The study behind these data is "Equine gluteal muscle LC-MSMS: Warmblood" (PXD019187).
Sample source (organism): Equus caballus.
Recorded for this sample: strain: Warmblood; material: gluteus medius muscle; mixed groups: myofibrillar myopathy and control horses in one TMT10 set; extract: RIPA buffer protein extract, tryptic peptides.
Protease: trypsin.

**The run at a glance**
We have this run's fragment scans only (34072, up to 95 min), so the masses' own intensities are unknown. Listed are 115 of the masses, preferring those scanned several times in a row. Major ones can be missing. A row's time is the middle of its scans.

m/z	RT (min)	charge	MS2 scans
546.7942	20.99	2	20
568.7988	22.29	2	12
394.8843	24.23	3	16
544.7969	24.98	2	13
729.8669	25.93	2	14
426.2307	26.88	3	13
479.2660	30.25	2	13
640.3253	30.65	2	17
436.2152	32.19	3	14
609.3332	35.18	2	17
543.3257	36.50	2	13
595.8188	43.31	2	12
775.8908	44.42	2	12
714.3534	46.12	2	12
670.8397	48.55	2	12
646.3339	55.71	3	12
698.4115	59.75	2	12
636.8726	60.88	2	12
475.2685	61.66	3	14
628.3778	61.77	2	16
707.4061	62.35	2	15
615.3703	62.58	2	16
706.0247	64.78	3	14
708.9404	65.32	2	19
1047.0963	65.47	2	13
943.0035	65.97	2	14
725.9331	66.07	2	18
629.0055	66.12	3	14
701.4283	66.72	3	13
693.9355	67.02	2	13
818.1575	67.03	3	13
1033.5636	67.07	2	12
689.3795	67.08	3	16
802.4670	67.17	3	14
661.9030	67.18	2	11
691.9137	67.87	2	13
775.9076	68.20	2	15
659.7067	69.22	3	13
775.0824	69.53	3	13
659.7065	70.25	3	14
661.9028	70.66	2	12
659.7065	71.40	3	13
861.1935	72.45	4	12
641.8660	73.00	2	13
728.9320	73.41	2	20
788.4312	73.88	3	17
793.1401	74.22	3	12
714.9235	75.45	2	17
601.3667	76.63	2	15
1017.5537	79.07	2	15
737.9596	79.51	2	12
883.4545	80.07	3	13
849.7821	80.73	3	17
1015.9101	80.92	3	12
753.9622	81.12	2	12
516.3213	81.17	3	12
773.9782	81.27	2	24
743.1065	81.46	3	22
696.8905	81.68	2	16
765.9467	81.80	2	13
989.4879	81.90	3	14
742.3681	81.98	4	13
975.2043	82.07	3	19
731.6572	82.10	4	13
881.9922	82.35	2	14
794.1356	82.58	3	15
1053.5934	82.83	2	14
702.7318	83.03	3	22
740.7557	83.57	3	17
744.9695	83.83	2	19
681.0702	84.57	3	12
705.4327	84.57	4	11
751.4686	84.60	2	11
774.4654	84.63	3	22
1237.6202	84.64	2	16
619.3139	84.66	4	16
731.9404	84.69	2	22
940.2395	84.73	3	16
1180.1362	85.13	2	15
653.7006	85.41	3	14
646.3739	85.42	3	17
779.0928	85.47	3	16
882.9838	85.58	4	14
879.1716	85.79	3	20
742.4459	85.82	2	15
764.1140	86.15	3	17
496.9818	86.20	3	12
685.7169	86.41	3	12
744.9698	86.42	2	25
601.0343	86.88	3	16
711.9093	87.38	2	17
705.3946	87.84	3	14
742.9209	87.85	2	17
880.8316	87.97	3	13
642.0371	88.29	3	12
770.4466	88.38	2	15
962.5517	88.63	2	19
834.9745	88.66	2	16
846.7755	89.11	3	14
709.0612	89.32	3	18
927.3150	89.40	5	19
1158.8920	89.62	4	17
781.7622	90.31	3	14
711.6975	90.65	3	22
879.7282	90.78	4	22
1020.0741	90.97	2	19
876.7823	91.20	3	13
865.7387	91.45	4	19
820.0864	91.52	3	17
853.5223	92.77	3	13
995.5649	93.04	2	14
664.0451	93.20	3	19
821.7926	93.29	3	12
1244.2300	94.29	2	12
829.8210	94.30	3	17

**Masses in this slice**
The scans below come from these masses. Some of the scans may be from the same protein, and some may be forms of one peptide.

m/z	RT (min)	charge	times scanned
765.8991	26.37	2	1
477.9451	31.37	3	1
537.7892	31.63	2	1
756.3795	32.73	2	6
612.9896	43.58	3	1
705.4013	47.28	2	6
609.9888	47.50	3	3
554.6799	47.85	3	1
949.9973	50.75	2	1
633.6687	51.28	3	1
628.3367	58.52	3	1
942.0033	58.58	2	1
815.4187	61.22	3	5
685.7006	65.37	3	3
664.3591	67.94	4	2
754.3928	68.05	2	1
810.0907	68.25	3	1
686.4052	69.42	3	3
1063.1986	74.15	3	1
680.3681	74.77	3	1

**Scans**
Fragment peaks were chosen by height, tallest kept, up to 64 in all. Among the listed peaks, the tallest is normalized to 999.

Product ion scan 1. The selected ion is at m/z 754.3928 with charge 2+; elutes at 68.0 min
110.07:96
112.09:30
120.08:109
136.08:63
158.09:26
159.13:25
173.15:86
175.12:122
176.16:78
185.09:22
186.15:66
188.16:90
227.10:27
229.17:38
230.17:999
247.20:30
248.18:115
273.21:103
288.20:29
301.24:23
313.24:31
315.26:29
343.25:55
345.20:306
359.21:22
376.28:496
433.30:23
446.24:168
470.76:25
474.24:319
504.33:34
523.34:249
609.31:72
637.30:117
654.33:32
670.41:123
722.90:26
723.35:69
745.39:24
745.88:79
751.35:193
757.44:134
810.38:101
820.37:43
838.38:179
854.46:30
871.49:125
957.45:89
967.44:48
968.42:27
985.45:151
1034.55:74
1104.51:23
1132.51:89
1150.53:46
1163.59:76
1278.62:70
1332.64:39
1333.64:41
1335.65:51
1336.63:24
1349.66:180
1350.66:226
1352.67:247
Annotation:
- Imm-F, 120.08
- Imm-Y, 136.08
- whole tag, 230.17
- b1+, 345.20
- y1+, 376.28
- a2+, 446.24
- b2+, 474.24
- y2+, 523.34
- a3+, 609.31
- b3+, 637.30
- y3+, 670.41
- a4+, 723.35
- precursor-H2O++, 745.39
- precursor-NH3++, 745.88
- b4+, 751.35
- y4+, 757.44
- a5+, 810.38
- b5-H2O+, 820.37
- b5+, 838.38
- y5-NH3+, 854.46
- y5+, 871.49
- a6+, 957.45
- b6-H2O+, 967.44
- b6-NH3+, 968.42
- b6+, 985.45
- y6+, 1034.55
- a7+, 1104.51
- b7+, 1132.51
- y7+, 1163.59
Best hit: (tmt)-DEYNSFFK(tmt)
Probability: 99%
From: Nebulin (NEB, F6U1P4)

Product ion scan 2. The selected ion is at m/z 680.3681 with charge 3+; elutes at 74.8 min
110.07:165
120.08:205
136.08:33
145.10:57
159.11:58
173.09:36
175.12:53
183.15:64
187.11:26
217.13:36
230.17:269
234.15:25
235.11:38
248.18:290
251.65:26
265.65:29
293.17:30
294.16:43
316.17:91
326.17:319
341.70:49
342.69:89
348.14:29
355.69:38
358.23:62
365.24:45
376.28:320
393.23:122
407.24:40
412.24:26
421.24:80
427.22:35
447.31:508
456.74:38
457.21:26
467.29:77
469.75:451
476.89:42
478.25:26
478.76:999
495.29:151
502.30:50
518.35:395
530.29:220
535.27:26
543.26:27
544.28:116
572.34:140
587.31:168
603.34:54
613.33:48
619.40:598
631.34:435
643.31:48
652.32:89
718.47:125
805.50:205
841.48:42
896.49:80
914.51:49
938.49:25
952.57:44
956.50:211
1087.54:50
Annotation:
- Imm-H, 110.07
- Imm-F, 120.08
- Imm-Y, 136.08
- TA-CO internal, 145.10
- SV-CO internal, 159.11
- TA internal, 173.09
- SV internal, 187.11
- whole tag, 230.17
- FS internal, 235.11
- b2++, 265.65
- b3++, 316.17
- PLD internal, 326.17
- b4-H2O++, 355.69
- a1+, 365.24
- y1+, 376.28
- b1+, 393.23
- b5-H2O++, 412.24
- b5++, 421.24
- TPLD internal, 427.22
- y2+, 447.31
- PLDM internal, 457.21
- b6-H2O++, 469.75
- b6++, 478.76
- a2+, 502.30
- y3+, 518.35
- b2+, 530.29
- b7-H2O++, 535.27
- b7++, 544.28
- a3+, 603.34
- b3-H2O+, 613.33
- y4+, 619.40
- b3+, 631.34
- b9-H2O++, 652.32
- y5+, 718.47
- y6+, 805.50
- b5+, 841.48
- b6-H2O+, 938.49
- y7+, 952.57
- b6+, 956.50
- b7+, 1087.54
Best hit: (tmt)-YHTPLDMFSVTAAK(tmt)
Probability: 99%
From: Nebulin (NEB, F6U1P4)

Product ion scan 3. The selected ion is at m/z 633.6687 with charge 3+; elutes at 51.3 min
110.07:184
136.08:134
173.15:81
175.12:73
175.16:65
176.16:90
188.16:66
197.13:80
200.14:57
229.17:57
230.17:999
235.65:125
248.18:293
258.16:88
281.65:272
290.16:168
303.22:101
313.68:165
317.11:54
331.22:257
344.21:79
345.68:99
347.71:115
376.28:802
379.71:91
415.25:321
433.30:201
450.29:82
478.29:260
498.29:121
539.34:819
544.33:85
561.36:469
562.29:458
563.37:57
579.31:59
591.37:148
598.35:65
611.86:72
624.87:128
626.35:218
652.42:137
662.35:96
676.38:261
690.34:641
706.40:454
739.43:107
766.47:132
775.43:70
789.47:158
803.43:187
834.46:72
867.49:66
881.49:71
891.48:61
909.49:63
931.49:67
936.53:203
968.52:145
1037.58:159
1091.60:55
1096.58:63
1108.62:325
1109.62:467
Annotation:
- Imm-Y, 136.08
- whole tag, 230.17
- SDN internal, 317.11
- b1+, 344.21
- y1+, 376.28
- b2+, 415.25
- b3-CH4SO+, 498.29
- y2+, 539.34
- b3+, 562.29
- b4-CH4SO+, 626.35
- y3+, 652.42
- a4+, 662.35
- b4+, 690.34
- b5-CH4SO+, 739.43
- y4+, 766.47
- a5+, 775.43
- b5+, 803.43
- b6-CH4SO+, 867.49
- y5+, 881.49
- b6+, 931.49
- y6+, 968.52
- y7+, 1096.58
Best hit: (tmt)-NAM(ox)QIQSDNLYK(tmt)
Probability: 99%
From: Nebulin (NEB, F6U1P4)

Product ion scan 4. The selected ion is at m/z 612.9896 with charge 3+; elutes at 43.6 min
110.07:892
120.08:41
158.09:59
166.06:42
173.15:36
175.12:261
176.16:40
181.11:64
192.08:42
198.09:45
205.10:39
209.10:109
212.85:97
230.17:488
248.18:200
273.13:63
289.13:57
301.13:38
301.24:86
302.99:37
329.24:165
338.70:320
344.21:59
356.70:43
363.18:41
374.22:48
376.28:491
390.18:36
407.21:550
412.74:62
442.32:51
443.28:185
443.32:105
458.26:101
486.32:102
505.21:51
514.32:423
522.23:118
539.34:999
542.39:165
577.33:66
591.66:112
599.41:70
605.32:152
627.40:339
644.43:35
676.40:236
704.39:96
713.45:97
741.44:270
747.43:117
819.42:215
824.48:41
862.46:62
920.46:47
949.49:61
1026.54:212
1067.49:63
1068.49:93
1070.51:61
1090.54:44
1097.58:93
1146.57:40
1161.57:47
Annotation:
- Imm-H, 110.07
- AH-CO internal, 181.11
- AH internal, 209.10
- whole tag, 230.17
- HY-CO internal, 273.13
- HY internal, 301.13
- a1+, 301.24
- b1+, 329.24
- y3++, 338.70
- y4++, 374.22
- y1+, 376.28
- b2+, 443.28
- a3+, 486.32
- b3+, 514.32
- y2+, 539.34
- precursor-CH4SO+++, 591.66
- a4+, 599.41
- b4+, 627.40
- y3+, 676.40
- a5+, 713.45
- b5+, 741.44
- y4+, 747.43
- b6-CH4SO+, 824.48
- y5+, 862.46
- y6+, 949.49
- b8-CH4SO+, 1026.54
- b8+, 1090.54
- b9-CH4SO+, 1097.58
- y8-CH4SO+, 1146.57
- b9+, 1161.57
Best hit: (tmt)-VNALNM(ox)SDAHYK(tmt)
Probability: 99%
From: Nebulin (NEB, F6U1P4)

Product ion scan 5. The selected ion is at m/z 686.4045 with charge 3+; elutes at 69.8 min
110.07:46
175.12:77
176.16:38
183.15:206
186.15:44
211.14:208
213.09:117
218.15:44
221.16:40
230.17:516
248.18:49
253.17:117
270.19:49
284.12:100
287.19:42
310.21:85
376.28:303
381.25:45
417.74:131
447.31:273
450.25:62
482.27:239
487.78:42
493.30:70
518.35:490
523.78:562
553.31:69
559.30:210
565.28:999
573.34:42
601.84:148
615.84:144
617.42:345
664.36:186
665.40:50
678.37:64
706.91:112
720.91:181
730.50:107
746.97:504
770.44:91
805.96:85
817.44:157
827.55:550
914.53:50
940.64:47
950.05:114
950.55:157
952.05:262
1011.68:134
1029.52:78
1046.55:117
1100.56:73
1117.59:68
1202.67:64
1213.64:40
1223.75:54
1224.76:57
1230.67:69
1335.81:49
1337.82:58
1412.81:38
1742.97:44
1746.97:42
Annotation:
- IP-CO internal, 183.15
- IP internal, 211.14
- PD internal, 213.09
- whole tag, 230.17
- LR internal, 270.19
- PDA internal, 284.12
- b1+, 287.19
- PIV internal, 310.21
- y1+, 376.28
- PIVA internal, 381.25
- b5++, 417.74
- y2+, 447.31
- b2+, 450.25
- DLRP internal, 482.27
- y3+, 518.35
- b7++, 523.78
- b8++, 559.30
- b3+, 565.28
- b9++, 615.84
- y4+, 617.42
- b10++, 664.36
- b4+, 678.37
- b11++, 720.91
- y5+, 730.50
- y12++, 746.97
- b12++, 770.44
- b13++, 805.96
- b5-NH3+, 817.44
- y6+, 827.55
- y7+, 940.64
- y8+, 1011.68
- b7-NH3+, 1029.52
- b7+, 1046.55
- b8-NH3+, 1100.56
- b8+, 1117.59
- a9+, 1202.67
- b9-NH3+, 1213.64
- y10+, 1223.75
- y10+ iso1, 1224.76
- b9+, 1230.67
Best hit: (tmt)-GYDLRPDAIPIVAAK(tmt)
Probability: 99%
From: Nebulin (NEB, F6U1P4)

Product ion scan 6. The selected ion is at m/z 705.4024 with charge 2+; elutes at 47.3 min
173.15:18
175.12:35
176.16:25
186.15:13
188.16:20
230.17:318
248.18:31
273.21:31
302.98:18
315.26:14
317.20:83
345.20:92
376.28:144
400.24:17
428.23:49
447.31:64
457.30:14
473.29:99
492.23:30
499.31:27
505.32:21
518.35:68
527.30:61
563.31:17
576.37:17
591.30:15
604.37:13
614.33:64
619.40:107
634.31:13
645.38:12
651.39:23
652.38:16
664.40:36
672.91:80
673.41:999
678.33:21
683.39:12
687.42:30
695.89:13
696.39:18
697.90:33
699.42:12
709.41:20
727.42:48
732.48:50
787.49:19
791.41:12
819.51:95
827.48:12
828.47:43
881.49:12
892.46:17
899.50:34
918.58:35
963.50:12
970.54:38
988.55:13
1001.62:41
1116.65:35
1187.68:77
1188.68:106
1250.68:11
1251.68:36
Annotation:
- whole tag, 230.17
- a1+, 317.20
- b1+, 345.20
- y1+, 376.28
- b2-CH4SO+, 428.23
- y2+, 447.31
- b2+, 492.23
- y3+, 518.35
- b3-CH4SO+, 527.30
- a3+, 563.31
- b3+, 591.30
- b4-CH4SO+, 614.33
- y4+, 619.40
- precursor-CH4SO++, 673.41
- b4+, 678.33
- b5-CH4SO+, 727.42
- y5+, 732.48
- b5+, 791.41
- y6+, 819.51
- b6-CH4SO+, 828.47
- b6+, 892.46
- b7-CH4SO+, 899.50
- y7+, 918.58
- b7+, 963.50
- b8-CH4SO+, 970.54
- y8-CH4SO+, 1001.62
Best hit: (tmt)-DM(ox)VSITAAK(tmt)
Probability: 99%
From: Nebulin (NEB, F6U1P4)

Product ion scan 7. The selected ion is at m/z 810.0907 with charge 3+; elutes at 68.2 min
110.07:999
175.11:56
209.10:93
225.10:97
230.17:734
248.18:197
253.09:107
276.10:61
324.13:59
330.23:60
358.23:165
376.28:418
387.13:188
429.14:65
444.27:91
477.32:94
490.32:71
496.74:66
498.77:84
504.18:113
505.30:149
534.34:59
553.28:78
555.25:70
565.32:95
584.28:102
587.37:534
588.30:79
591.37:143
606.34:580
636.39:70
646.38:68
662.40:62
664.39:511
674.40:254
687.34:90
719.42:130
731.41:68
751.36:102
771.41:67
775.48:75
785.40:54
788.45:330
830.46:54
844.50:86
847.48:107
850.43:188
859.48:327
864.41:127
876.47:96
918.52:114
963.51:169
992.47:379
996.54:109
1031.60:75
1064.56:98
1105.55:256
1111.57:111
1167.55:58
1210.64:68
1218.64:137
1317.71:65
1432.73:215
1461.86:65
Annotation:
- whole tag, 230.17
- y1+, 376.28
- y2+, 477.32
- PDSM(ox)G internal, 504.18
- b3+, 565.32
- y3+, 591.37
- a4+, 636.39
- b4-H2O+, 646.38
- b4+, 664.39
- y4+, 719.42
- y5-NH3+, 830.46
- y5+, 847.48
- b6+, 876.47
- y6+, 918.52
- y7+, 1031.60
- b9+, 1167.55
Best hit: (tmt)-FTSVPDSM(ox)GMVLAQQNTK(tmt)
Probability: 98%
From: Nebulin (NEB, F6U1P4)

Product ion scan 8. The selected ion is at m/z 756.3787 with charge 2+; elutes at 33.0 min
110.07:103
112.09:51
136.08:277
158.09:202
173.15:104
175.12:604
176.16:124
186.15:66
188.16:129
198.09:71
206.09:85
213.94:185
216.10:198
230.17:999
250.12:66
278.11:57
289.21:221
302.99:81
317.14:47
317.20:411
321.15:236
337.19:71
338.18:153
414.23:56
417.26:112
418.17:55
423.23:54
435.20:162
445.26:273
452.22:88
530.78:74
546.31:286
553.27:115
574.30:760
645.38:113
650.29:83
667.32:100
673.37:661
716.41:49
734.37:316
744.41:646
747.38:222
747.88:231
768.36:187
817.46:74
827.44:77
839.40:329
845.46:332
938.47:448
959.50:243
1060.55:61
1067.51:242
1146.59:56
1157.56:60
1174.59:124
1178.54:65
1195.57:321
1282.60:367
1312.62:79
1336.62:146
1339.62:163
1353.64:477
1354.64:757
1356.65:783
Annotation:
- Imm-R-NH3, 112.09
- Imm-Y, 136.08
- y1-NH3+, 158.09
- y1+, 175.12
- TN-H2O internal, 198.09
- TN internal, 216.10
- whole tag, 230.17
- NY-CO internal, 250.12
- NY internal, 278.11
- a1+, 289.21
- TNT internal, 317.14
- b1+, 317.20
- y2-NH3+, 321.15
- y2+, 338.18
- a2+, 417.26
- y3-NH3+, 435.20
- b2+, 445.26
- y3+, 452.22
- a3+, 546.31
- y4+, 553.27
- b3+, 574.30
- a4+, 645.38
- y5-NH3+, 650.29
- y5+, 667.32
- b4+, 673.37
- a5+, 716.41
- b5+, 744.41
- precursor-H2O++, 747.38
- precursor-NH3++, 747.88
- y6+, 768.36
- a6+, 817.46
- b6-H2O+, 827.44
- y7+, 839.40
- b6+, 845.46
- y8+, 938.47
- b7+, 959.50
- b8+, 1060.55
- y9+, 1067.51
- a9+, 1146.59
- b9-NH3+, 1157.56
- b9+, 1174.59
- y10-NH3+, 1178.54
- y10+, 1195.57
Best hit: (tmt)-SQEVATNTNYR
Probability: 99%
From: Nebulin (NEB, F6U1P4)

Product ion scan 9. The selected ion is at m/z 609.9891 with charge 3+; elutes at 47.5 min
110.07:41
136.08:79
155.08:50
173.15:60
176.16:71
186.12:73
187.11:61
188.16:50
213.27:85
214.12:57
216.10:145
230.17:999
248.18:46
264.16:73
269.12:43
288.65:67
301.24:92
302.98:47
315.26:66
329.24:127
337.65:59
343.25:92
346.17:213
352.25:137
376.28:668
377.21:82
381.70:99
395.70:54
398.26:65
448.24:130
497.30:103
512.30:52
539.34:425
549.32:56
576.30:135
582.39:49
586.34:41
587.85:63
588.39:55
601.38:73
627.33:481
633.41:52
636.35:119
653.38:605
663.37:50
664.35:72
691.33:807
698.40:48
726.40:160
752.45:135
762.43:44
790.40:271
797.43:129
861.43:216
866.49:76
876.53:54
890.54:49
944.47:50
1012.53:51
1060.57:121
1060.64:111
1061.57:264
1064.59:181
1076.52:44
Annotation:
- Imm-Y, 136.08
- NV-CO internal, 186.12
- NV internal, 214.12
- TN internal, 216.10
- whole tag, 230.17
- y1+, 376.28
- b1+, 377.21
- b2+, 448.24
- b3-CH4SO+, 512.30
- y2+, 539.34
- b3+, 576.30
- b4-CH4SO+, 627.33
- y3-NH3+, 636.35
- y3+, 653.38
- b4+, 691.33
- b5-CH4SO+, 726.40
- y4+, 752.45
- b5+, 790.40
- b6-CH4SO+, 797.43
- b6+, 861.43
- y5+, 866.49
- b7-H2O+, 944.47
- b8-CH4SO+, 1012.53
- b8+, 1076.52
Best hit: (tmt)-M(ox)AQDVATNVNYK(tmt)
Probability: 99%
From: Nebulin (NEB, F6U1P4)

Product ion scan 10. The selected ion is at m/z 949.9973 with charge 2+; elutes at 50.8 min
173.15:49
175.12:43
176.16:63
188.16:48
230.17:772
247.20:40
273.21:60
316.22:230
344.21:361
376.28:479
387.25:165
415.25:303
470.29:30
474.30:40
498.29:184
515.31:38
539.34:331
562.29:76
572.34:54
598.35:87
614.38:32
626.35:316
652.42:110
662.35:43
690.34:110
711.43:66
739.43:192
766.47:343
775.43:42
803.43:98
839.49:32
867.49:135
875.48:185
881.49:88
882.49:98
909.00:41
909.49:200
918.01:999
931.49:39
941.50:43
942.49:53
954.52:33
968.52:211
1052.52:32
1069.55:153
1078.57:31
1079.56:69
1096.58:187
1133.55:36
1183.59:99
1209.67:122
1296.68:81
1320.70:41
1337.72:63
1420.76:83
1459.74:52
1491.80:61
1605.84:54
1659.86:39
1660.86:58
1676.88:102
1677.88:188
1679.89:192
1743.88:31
The same neutral mass as scan 3, in a different charge state. The peaks in common include scan 3's b6+, y1+, y2+, y3+, y4+, y5+, y6+ and y7+.
Annotation:
- whole tag, 230.17
- a1+, 316.22
- b1+, 344.21
- y1+, 376.28
- a2+, 387.25
- b2+, 415.25
- b3-CH4SO+, 498.29
- y2+, 539.34
- b3+, 562.29
- b4-CH4SO+, 626.35
- y3+, 652.42
- a4+, 662.35
- b4+, 690.34
- b5-CH4SO+, 739.43
- y4+, 766.47
- a5+, 775.43
- b5+, 803.43
- b6-CH4SO+, 867.49
- y5+, 881.49
- y5+ iso1, 882.49
- precursor-CH4SO++, 918.01
- b6+, 931.49
- precursor-NH3++, 941.50
- b7-CH4SO+, 954.52
- y6+, 968.52
- b8-CH4SO+, 1069.55
- y7-H2O+, 1078.57
- y7-NH3+, 1079.56
- y7+, 1096.58
- b8+, 1133.55
- b9-CH4SO+, 1183.59
- y8+, 1209.67
- b10-CH4SO+, 1296.68
- y9-NH3+, 1320.70
- y9+, 1337.72
- y10-CH4SO+, 1420.76
- b11-CH4SO+, 1459.74
- y11-CH4SO+, 1491.80
Best hit: (tmt)-NAM(ox)QIQSDNLYK(tmt)
Probability: 99%
From: Nebulin (NEB, F6U1P4)

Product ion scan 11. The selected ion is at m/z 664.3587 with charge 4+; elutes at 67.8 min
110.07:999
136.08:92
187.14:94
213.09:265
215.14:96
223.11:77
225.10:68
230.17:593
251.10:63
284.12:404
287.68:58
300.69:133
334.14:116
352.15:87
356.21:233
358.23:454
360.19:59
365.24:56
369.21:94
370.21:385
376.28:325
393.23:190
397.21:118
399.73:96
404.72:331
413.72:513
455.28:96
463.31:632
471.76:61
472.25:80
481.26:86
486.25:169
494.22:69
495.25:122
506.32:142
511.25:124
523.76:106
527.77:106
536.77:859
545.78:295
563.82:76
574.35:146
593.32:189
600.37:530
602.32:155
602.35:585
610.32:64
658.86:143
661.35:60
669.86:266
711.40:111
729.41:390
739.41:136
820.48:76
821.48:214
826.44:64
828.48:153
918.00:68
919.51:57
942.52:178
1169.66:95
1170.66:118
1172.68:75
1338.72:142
Annotation:
- Imm-H, 110.07
- Imm-Y, 136.08
- TL-CO internal, 187.14
- PD internal, 213.09
- TL internal, 215.14
- SY-CO internal, 223.11
- HS internal, 225.10
- whole tag, 230.17
- SY internal, 251.10
- PDA internal, 284.12
- y3++, 300.69
- SYT-H2O internal, 334.14
- SYT internal, 352.15
- b1+, 358.23
- b4++, 370.21
- y1+, 376.28
- LPDA internal, 397.21
- b5-H2O++, 404.72
- b5++, 413.72
- b2+, 455.28
- y2+, 463.31
- y6++, 471.76
- b6-H2O++, 486.25
- b6++, 495.25
- PDALN internal, 511.25
- b7-H2O++, 536.77
- b7++, 545.78
- y8++, 563.82
- a3+, 574.35
- b8-H2O++, 593.32
- y3+, 600.37
- b8++, 602.32
- b3+, 602.35
- PDALNV internal, 610.32
- b9++, 658.86
- y10-NH3++, 661.35
- y10++, 669.86
- y4-H2O+, 711.40
- y4+, 729.41
- b4+, 739.41
- b5+, 826.44
- y5+, 828.48
- y6+, 942.52
- y10+, 1338.72
Best hit: (tmt)-QPFHSYTLLPDALNVEHSK(tmt)
Probability: 99%
From: Nebulin (NEB, F6U1P4)

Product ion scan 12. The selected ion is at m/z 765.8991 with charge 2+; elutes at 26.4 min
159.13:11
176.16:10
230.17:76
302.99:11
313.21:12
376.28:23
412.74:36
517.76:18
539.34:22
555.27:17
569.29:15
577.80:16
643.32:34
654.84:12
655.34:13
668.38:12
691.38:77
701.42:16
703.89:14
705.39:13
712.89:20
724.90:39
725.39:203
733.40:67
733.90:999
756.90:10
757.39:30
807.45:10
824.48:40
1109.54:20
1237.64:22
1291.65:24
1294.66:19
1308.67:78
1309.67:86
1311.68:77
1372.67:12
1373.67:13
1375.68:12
Annotation:
- whole tag, 230.17
- y1+, 376.28
- y4++, 412.74
- y2+, 539.34
- y7-NH3++, 569.29
- y7++, 577.80
- b4-CH4SO+, 643.32
- y3+, 668.38
- precursor-CH4SO++, 733.90
- precursor-H2O++, 756.90
- precursor-NH3++, 757.39
- y4-NH3+, 807.45
- y4+, 824.48
Best hit: (tmt)-M(ox)QSDREYK(tmt)
Probability: 90%
From: Nebulin (NEB, F6U1P4)

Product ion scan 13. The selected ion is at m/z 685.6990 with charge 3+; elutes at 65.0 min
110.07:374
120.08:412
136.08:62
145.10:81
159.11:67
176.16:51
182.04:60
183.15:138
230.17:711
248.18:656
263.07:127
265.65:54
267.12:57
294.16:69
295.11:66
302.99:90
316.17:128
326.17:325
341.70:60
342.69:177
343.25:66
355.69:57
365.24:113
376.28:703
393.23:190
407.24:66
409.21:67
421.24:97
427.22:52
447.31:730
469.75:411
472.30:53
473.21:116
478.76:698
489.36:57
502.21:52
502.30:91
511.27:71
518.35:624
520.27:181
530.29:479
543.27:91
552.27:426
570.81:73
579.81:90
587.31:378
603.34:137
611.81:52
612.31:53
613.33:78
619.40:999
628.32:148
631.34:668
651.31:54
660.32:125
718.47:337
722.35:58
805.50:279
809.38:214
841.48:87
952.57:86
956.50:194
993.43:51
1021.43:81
Compared with scan 2, the neutral mass is about 15.99 Da heavier. Recurring here: that scan's b6++, y1+, y2+, y3+, y4+, y5+, y6+ and y7+. Moved by the same mass, divided by the ion's charge: that scan's b7++ to 552.27.
Annotation:
- Imm-H, 110.07
- Imm-F, 120.08
- Imm-Y, 136.08
- whole tag, 230.17
- DM(ox) internal, 263.07
- b2++, 265.65
- M(ox)F-CO internal, 267.12
- M(ox)F internal, 295.11
- b3++, 316.17
- PLD internal, 326.17
- b4-H2O++, 355.69
- a1+, 365.24
- y1+, 376.28
- b1+, 393.23
- b5++, 421.24
- TPLD internal, 427.22
- y2+, 447.31
- b6-H2O++, 469.75
- PLDM(ox) internal, 473.21
- b6++, 478.76
- a2+, 502.30
- y3+, 518.35
- b2+, 530.29
- b7-H2O++, 543.27
- b7++, 552.27
- a3+, 603.34
- b3-H2O+, 613.33
- y4+, 619.40
- b3+, 631.34
- b9-H2O++, 660.32
- y5+, 718.47
- y6+, 805.50
- b5+, 841.48
- y7+, 952.57
- b6+, 956.50
Best hit: (tmt)-YHTPLDM(ox)FSVTAAK(tmt)
Probability: 99%
From: Nebulin (NEB, F6U1P4)

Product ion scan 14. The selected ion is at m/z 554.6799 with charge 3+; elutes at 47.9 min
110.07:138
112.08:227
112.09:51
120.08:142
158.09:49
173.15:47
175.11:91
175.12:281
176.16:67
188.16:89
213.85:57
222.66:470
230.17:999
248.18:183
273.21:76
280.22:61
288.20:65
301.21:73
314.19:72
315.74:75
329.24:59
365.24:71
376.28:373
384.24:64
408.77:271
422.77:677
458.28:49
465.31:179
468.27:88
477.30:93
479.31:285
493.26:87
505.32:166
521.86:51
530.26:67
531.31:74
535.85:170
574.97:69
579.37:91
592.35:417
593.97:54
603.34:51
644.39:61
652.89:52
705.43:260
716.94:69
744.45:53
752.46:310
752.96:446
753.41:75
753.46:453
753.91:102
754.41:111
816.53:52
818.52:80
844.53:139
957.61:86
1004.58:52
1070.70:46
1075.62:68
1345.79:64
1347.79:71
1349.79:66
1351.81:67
Annotation:
- whole tag, 230.17
- y1+, 376.28
- b4++, 422.77
- b5++, 479.31
- y2+, 505.32
- b6++, 535.85
- b7++, 579.37
- y3+, 592.35
- y4+, 705.43
- a4+, 816.53
- y5+, 818.52
- b4+, 844.53
- b5+, 957.61
- y7+, 1004.58
- b6+, 1070.70
- y8+, 1075.62
Best hit: (tmt)-K(tmt)AGEILSEK(tmt)
Probability: 70%
Competing matches: (tmt)-K(tmt)AGELISEK(tmt) - 30%
From: Nebulin (NEB, F6U1P4)

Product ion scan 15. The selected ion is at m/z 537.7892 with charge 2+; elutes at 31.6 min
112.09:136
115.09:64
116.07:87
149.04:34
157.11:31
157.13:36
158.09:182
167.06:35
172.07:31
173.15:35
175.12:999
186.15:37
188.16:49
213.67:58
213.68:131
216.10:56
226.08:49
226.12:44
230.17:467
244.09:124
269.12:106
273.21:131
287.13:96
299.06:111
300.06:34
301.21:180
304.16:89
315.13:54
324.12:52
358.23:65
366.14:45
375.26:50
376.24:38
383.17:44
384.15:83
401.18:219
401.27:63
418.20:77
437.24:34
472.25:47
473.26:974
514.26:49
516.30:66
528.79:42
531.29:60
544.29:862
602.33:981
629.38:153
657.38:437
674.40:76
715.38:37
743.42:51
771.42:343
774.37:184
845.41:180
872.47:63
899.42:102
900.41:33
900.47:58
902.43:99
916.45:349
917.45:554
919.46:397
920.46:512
Annotation:
- Imm-R-NH3, 112.09
- y1-H2O+, 157.11
- y1-NH3+, 158.09
- y1+, 175.12
- NE-CO internal, 216.10
- NE-H2O internal, 226.08
- whole tag, 230.17
- NE internal, 244.09
- a1+, 273.21
- y2-NH3+, 287.13
- b1+, 301.21
- y2+, 304.16
- b2+, 358.23
- y3-NH3+, 401.18
- y3+, 418.20
- b3+, 473.26
- y4-NH3+, 514.26
- a4+, 516.30
- precursor-H2O++, 528.79
- y4+, 531.29
- b4+, 544.29
- y5+, 602.33
- a5+, 629.38
- b5+, 657.38
- a6+, 743.42
- b6+, 771.42
- y7+, 774.37
- a7+, 872.47
- b7+, 900.47
Best hit: (tmt)-AGDALNER
Probability: 99%
From: Nebulin (NEB, F6U1P4)

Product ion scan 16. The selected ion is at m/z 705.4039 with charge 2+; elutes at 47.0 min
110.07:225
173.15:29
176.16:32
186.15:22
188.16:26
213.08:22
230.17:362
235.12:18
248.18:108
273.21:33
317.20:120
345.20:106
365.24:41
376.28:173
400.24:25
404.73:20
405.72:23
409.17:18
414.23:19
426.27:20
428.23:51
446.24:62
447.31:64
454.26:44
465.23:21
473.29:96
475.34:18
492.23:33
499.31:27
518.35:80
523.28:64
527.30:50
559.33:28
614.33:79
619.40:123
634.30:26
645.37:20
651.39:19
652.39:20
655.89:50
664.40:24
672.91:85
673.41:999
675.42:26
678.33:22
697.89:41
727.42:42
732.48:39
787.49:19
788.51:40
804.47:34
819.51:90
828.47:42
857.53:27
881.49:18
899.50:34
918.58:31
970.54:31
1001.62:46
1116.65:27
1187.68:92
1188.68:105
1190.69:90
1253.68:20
The same precursor as scan 6 and at about the same time. The peaks in common include scan 6's b4+, y1+, y2+, y3+, y4+, y5+, y6+ and y7+.
Annotation:
- whole tag, 230.17
- a1+, 317.20
- b1+, 345.20
- y1+, 376.28
- b2-CH4SO+, 428.23
- y2+, 447.31
- b2+, 492.23
- y3+, 518.35
- b3-CH4SO+, 527.30
- b4-CH4SO+, 614.33
- y4+, 619.40
- precursor-CH4SO++, 673.41
- b4+, 678.33
- b5-CH4SO+, 727.42
- y5+, 732.48
- y6+, 819.51
- b6-CH4SO+, 828.47
- b7-CH4SO+, 899.50
- y7+, 918.58
- b8-CH4SO+, 970.54
- y8-CH4SO+, 1001.62
Best hit: (tmt)-DM(ox)VSITAAK(tmt)
Probability: 99%
From: Nebulin (NEB, F6U1P4)

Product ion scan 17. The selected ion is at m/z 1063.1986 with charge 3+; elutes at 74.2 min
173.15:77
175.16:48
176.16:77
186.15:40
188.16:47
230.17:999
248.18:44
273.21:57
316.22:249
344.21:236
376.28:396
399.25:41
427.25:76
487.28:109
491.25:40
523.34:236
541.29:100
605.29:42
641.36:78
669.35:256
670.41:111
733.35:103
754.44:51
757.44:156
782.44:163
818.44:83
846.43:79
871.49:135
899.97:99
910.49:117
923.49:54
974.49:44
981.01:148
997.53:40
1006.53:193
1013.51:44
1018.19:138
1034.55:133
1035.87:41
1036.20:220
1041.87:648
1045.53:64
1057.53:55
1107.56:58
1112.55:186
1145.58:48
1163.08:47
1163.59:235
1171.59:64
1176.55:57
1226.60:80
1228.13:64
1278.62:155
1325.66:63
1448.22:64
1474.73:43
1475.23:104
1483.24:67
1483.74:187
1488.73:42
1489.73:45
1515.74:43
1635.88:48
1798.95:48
Relative to scan 1, this peptide measures about 1679.80 Da heavier. Shared peaks include that scan's y1+, y2+, y3+, y4+, y5+, y6+ and y7+.
Annotation:
- whole tag, 230.17
- a1+, 316.22
- b1+, 344.21
- y1+, 376.28
- b2-CH4SO+, 427.25
- b2+, 491.25
- y2+, 523.34
- b3-CH4SO+, 541.29
- b3+, 605.29
- b4-CH4SO+, 669.35
- y3+, 670.41
- b4+, 733.35
- y4+, 757.44
- b5-CH4SO+, 782.44
- y9++, 818.44
- b5+, 846.43
- y5+, 871.49
- y10++, 899.97
- b6-CH4SO+, 910.49
- b6+, 974.49
- y12-H2O++, 997.53
- y12++, 1006.53
- y6+, 1034.55
- precursor-CH4SO+++, 1041.87
- precursor-NH3+++, 1057.53
- y14++, 1107.56
- b8-CH4SO+, 1112.55
- y7-H2O+, 1145.58
- y15-NH3++, 1163.08
- y7+, 1163.59
- y15++, 1171.59
- b8+, 1176.55
- b9-CH4SO+, 1226.60
- y16++, 1228.13
- y8+, 1278.62
- b10-CH4SO+, 1325.66
- b11-CH4SO+, 1488.73
- b11-CH4SO+ iso1, 1489.73
- y9+, 1635.88
- y10+, 1798.95
Best hit: (tmt)-NM(ox)NQIQSDNVYK(tmt)DEYNSFFK(tmt)
Probability: 99%
From: Nebulin (NEB, F6U1P4)

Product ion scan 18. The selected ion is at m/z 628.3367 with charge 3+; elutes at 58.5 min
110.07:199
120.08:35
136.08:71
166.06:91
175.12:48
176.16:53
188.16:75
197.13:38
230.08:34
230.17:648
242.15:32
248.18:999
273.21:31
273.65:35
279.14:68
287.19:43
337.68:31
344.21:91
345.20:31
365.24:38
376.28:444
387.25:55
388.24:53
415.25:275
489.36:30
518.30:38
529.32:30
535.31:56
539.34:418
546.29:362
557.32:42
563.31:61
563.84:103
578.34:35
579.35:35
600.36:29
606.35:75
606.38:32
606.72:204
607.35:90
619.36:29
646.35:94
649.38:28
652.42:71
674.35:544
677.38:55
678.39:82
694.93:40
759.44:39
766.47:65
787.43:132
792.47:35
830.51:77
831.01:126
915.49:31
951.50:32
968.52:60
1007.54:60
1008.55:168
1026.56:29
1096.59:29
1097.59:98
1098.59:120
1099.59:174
Relative to scan 10, this peptide measures about 15.99 Da lighter. Recurring here: scan 10's b1+, b2+, y1+, y2+, y3+, y4+, y6+ and y7+. Moved by the same mass: scan 10's b3+ to 546.29, b4+ to 674.35, b5+ to 787.43, b6+ to 915.49.
Annotation:
- Imm-Y, 136.08
- whole tag, 230.17
- b1+, 344.21
- y1+, 376.28
- a2+, 387.25
- b2+, 415.25
- a3+, 518.30
- y2+, 539.34
- b3+, 546.29
- a4+, 646.35
- y3+, 652.42
- b4+, 674.35
- a5+, 759.44
- y4+, 766.47
- b5+, 787.43
- b6+, 915.49
- y6-NH3+, 951.50
- y6+, 968.52
- y7+, 1096.59
Best hit: (tmt)-NAMQIQSDNLYK(tmt)
Probability: 99%
From: Nebulin (NEB, F6U1P4)

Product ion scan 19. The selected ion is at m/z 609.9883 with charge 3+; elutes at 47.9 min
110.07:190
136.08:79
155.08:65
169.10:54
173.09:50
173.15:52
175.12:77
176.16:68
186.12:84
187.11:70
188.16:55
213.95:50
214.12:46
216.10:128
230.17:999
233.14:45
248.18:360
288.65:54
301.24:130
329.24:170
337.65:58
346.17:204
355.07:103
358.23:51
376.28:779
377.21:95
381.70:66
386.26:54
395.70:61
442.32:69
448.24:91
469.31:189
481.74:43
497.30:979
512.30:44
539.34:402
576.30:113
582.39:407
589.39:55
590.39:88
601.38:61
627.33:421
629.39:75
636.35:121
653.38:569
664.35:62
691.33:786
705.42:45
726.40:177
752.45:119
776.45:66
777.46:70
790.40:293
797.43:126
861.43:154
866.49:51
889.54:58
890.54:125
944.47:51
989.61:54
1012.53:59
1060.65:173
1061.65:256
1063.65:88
Same precursor as scan 9 and at about the same time. The peaks in common include scan 9's b4+, b5+, b6+, y1+, y2+, y3+, y4+ and y5+.
Annotation:
- Imm-Y, 136.08
- whole tag, 230.17
- y1+, 376.28
- b1+, 377.21
- b2+, 448.24
- b3-CH4SO+, 512.30
- y2+, 539.34
- b3+, 576.30
- b4-CH4SO+, 627.33
- y3-NH3+, 636.35
- y3+, 653.38
- b4+, 691.33
- b5-CH4SO+, 726.40
- y4+, 752.45
- b5+, 790.40
- b6-CH4SO+, 797.43
- b6+, 861.43
- y5+, 866.49
- b7-H2O+, 944.47
- b8-CH4SO+, 1012.53
Best hit: (tmt)-M(ox)AQDVATNVNYK(tmt)
Probability: 99%
From: Nebulin (NEB, F6U1P4)

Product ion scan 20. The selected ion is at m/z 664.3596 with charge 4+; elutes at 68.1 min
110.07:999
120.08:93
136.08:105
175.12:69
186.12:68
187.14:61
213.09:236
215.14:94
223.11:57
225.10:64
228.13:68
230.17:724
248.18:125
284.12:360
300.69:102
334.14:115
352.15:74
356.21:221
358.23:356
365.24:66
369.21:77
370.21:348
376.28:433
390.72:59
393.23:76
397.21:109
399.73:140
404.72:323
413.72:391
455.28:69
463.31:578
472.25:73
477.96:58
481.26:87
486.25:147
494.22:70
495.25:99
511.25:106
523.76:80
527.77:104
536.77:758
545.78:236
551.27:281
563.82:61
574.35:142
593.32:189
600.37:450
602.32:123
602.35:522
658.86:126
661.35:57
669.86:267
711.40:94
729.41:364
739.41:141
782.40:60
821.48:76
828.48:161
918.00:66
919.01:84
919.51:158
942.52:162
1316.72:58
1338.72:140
Same precursor as scan 11 and at about the same time. Shared peaks include that scan's y3+, y3++, y4+, y5+, y6+, y8++, y10+ and y10++.
Annotation:
- Imm-H, 110.07
- Imm-F, 120.08
- Imm-Y, 136.08
- TL-CO internal, 187.14
- PD internal, 213.09
- TL internal, 215.14
- HS internal, 225.10
- LN internal, 228.13
- whole tag, 230.17
- PDA internal, 284.12
- y3++, 300.69
- SYT-H2O internal, 334.14
- SYT internal, 352.15
- b1+, 358.23
- b4++, 370.21
- y1+, 376.28
- LPDA internal, 397.21
- b5-H2O++, 404.72
- b5++, 413.72
- b2+, 455.28
- y2+, 463.31
- b6-H2O++, 486.25
- b6++, 495.25
- PDALN internal, 511.25
- b7-H2O++, 536.77
- b7++, 545.78
- y8++, 563.82
- a3+, 574.35
- b8-H2O++, 593.32
- y3+, 600.37
- b8++, 602.32
- b3+, 602.35
- b9++, 658.86
- y10-NH3++, 661.35
- y10++, 669.86
- y4-H2O+, 711.40
- y4+, 729.41
- b4+, 739.41
- y5+, 828.48
- y6+, 942.52
- b9+, 1316.72
- y10+, 1338.72
Best hit: (tmt)-QPFHSYTLLPDALNVEHSK(tmt)
Probability: 99%
From: Nebulin (NEB, F6U1P4)

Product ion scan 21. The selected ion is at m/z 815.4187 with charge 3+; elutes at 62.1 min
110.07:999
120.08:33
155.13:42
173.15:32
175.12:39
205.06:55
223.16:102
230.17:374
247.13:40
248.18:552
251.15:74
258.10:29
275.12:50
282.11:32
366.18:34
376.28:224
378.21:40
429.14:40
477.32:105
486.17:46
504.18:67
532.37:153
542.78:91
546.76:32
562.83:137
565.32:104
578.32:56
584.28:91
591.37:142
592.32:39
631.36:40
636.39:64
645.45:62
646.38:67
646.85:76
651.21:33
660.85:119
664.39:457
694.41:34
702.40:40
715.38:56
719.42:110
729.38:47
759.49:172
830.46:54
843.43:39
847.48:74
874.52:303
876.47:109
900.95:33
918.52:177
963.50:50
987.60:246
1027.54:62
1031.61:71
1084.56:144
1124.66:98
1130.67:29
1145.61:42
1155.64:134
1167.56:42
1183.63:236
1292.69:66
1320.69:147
Relative to scan 7, the neutral mass is about 15.98 Da heavier. Shared peaks include that scan's b9+, y1+, y2+, y3+, y4+, y5+, y6+ and y7+.
Annotation:
- Imm-F, 120.08
- whole tag, 230.17
- y1+, 376.28
- y2+, 477.32
- PDSM(ox)G internal, 504.18
- b3+, 565.32
- y3+, 591.37
- a4+, 636.39
- b4-H2O+, 646.38
- PDSM(ox)GM(ox) internal, 651.21
- b4+, 664.39
- y4-NH3+, 702.40
- y4+, 719.42
- y5-NH3+, 830.46
- y5+, 847.48
- b6+, 876.47
- y6+, 918.52
- b7+, 963.50
- y7+, 1031.61
- y8+, 1130.67
- b9+, 1167.56
Best hit: (tmt)-FTSVPDSM(ox)GM(ox)VLAQQNTK(tmt)
Probability: 99%
From: Nebulin (NEB, F6U1P4)

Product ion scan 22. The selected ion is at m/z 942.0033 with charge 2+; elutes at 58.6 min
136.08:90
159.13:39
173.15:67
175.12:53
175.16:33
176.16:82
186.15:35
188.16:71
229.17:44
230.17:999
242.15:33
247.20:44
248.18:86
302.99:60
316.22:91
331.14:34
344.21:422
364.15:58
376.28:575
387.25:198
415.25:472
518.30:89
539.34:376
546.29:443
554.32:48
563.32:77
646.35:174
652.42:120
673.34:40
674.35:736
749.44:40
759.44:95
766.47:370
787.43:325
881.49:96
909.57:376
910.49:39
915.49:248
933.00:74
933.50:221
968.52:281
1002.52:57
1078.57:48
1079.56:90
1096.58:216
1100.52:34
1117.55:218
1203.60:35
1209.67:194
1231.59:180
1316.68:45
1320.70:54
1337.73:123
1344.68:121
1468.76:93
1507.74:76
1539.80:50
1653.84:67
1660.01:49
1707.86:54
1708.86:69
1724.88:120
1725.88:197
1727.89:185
Same neutral mass as scan 18, in a different charge state and at about the same time. Recurring here: that scan's b5+, b6+, y1+, y2+, y3+, y4+, y6+ and y7+.
Annotation:
- Imm-Y, 136.08
- whole tag, 230.17
- QI internal, 242.15
- a1+, 316.22
- AMQ internal, 331.14
- b1+, 344.21
- y1+, 376.28
- a2+, 387.25
- b2+, 415.25
- a3+, 518.30
- y2+, 539.34
- b3+, 546.29
- a4+, 646.35
- y3+, 652.42
- b4+, 674.35
- y4-NH3+, 749.44
- a5+, 759.44
- y4+, 766.47
- b5+, 787.43
- y5+, 881.49
- b6+, 915.49
- precursor-H2O++, 933.00
- precursor-NH3++, 933.50
- y6+, 968.52
- b7+, 1002.52
- y7-H2O+, 1078.57
- y7-NH3+, 1079.56
- y7+, 1096.58
- b8-NH3+, 1100.52
- b8+, 1117.55
- a9+, 1203.60
- y8+, 1209.67
- b9+, 1231.59
- a10+, 1316.68
- y9-NH3+, 1320.70
- y9+, 1337.73
- b10+, 1344.68
- y10+, 1468.76
- b11+, 1507.74
- y11+, 1539.80
Best hit: (tmt)-NAMQIQSDNLYK(tmt)
Probability: 99%
From: Nebulin (NEB, F6U1P4)

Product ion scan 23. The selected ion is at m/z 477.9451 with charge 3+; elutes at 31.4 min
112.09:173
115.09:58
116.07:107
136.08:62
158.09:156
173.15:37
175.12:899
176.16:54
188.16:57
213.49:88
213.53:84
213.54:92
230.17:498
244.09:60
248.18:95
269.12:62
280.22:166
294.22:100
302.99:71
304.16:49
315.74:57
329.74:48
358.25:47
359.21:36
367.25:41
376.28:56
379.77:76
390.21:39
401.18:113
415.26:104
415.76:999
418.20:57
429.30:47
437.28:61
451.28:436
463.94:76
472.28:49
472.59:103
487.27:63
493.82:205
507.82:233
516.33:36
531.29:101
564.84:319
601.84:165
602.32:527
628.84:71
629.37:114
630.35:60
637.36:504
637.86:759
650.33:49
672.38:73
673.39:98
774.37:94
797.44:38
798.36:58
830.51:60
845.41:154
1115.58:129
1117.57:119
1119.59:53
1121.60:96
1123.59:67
Compared with scan 15, this peptide measures about 357.25 Da heavier. The peaks in common include scan 15's y1+, y2+, y3+, y4+, y5+ and y7+. Shifted by that mass: scan 15's b3+ to 830.51 (b4+ here).
Annotation:
- Imm-R-NH3, 112.09
- y1-NH3+, 158.09
- y1+, 175.12
- whole tag, 230.17
- NE internal, 244.09
- b1++, 294.22
- y2+, 304.16
- b2++, 329.74
- b3++, 358.25
- y3-NH3+, 401.18
- b4++, 415.76
- y3+, 418.20
- b5++, 451.28
- precursor-NH3+++, 472.28
- b6++, 507.82
- y4+, 531.29
- b7++, 564.84
- y5+, 602.32
- b8++, 629.37
- y7+, 774.37
- b4+, 830.51
- y8+, 845.41
Best hit: (tmt)-K(tmt)AGDALNER
Probability: 99%
From: Nebulin (NEB, F6U1P4)

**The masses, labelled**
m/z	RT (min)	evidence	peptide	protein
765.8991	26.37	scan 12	(tmt)-M(ox)QSDREYK(tmt)	NEB
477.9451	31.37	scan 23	(tmt)-K(tmt)AGDALNER	NEB
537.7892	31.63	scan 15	(tmt)-AGDALNER	NEB
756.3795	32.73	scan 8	(tmt)-SQEVATNTNYR	NEB
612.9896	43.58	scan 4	(tmt)-VNALNM(ox)SDAHYK(tmt)	NEB
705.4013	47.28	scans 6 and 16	(tmt)-DM(ox)VSITAAK(tmt)	NEB
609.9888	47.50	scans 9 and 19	(tmt)-M(ox)AQDVATNVNYK(tmt)	NEB
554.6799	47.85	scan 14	(tmt)-K(tmt)AGEILSEK(tmt) (I or L uncertain)	NEB
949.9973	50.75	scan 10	(tmt)-NAM(ox)QIQSDNLYK(tmt)	NEB
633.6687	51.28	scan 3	(tmt)-NAM(ox)QIQSDNLYK(tmt)	NEB
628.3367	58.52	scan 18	(tmt)-NAMQIQSDNLYK(tmt)	NEB
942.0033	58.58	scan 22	(tmt)-NAMQIQSDNLYK(tmt)	NEB
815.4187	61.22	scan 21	(tmt)-FTSVPDSM(ox)GM(ox)VLAQQNTK(tmt)	NEB
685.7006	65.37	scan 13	(tmt)-YHTPLDM(ox)FSVTAAK(tmt)	NEB
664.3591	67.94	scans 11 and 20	(tmt)-QPFHSYTLLPDALNVEHSK(tmt)	NEB
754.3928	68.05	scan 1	(tmt)-DEYNSFFK(tmt)	NEB
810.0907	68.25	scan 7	(tmt)-FTSVPDSM(ox)GMVLAQQNTK(tmt)	NEB
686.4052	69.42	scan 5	(tmt)-GYDLRPDAIPIVAAK(tmt)	NEB
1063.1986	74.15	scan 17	(tmt)-NM(ox)NQIQSDNVYK(tmt)DEYNSFFK(tmt)	NEB
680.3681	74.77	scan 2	(tmt)-YHTPLDMFSVTAAK(tmt)	NEB

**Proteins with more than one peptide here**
- Scans 1, 2, 3, 4, 5, 6, 7, 8, 9, 10, 11, 12, 13, 14, 15, 16, 17, 18, 19, 20, 21, 22 and 23: 15 peptides of Nebulin (NEB, F6U1P4). These scans cover residues 1382-1402, 1422-1441, 1458-1466, 1477-1494, 1526-1537, 1547-1561, 1604-1611, 1621-1634, 1636-1677 and 1702-1710 of its 8067 residues.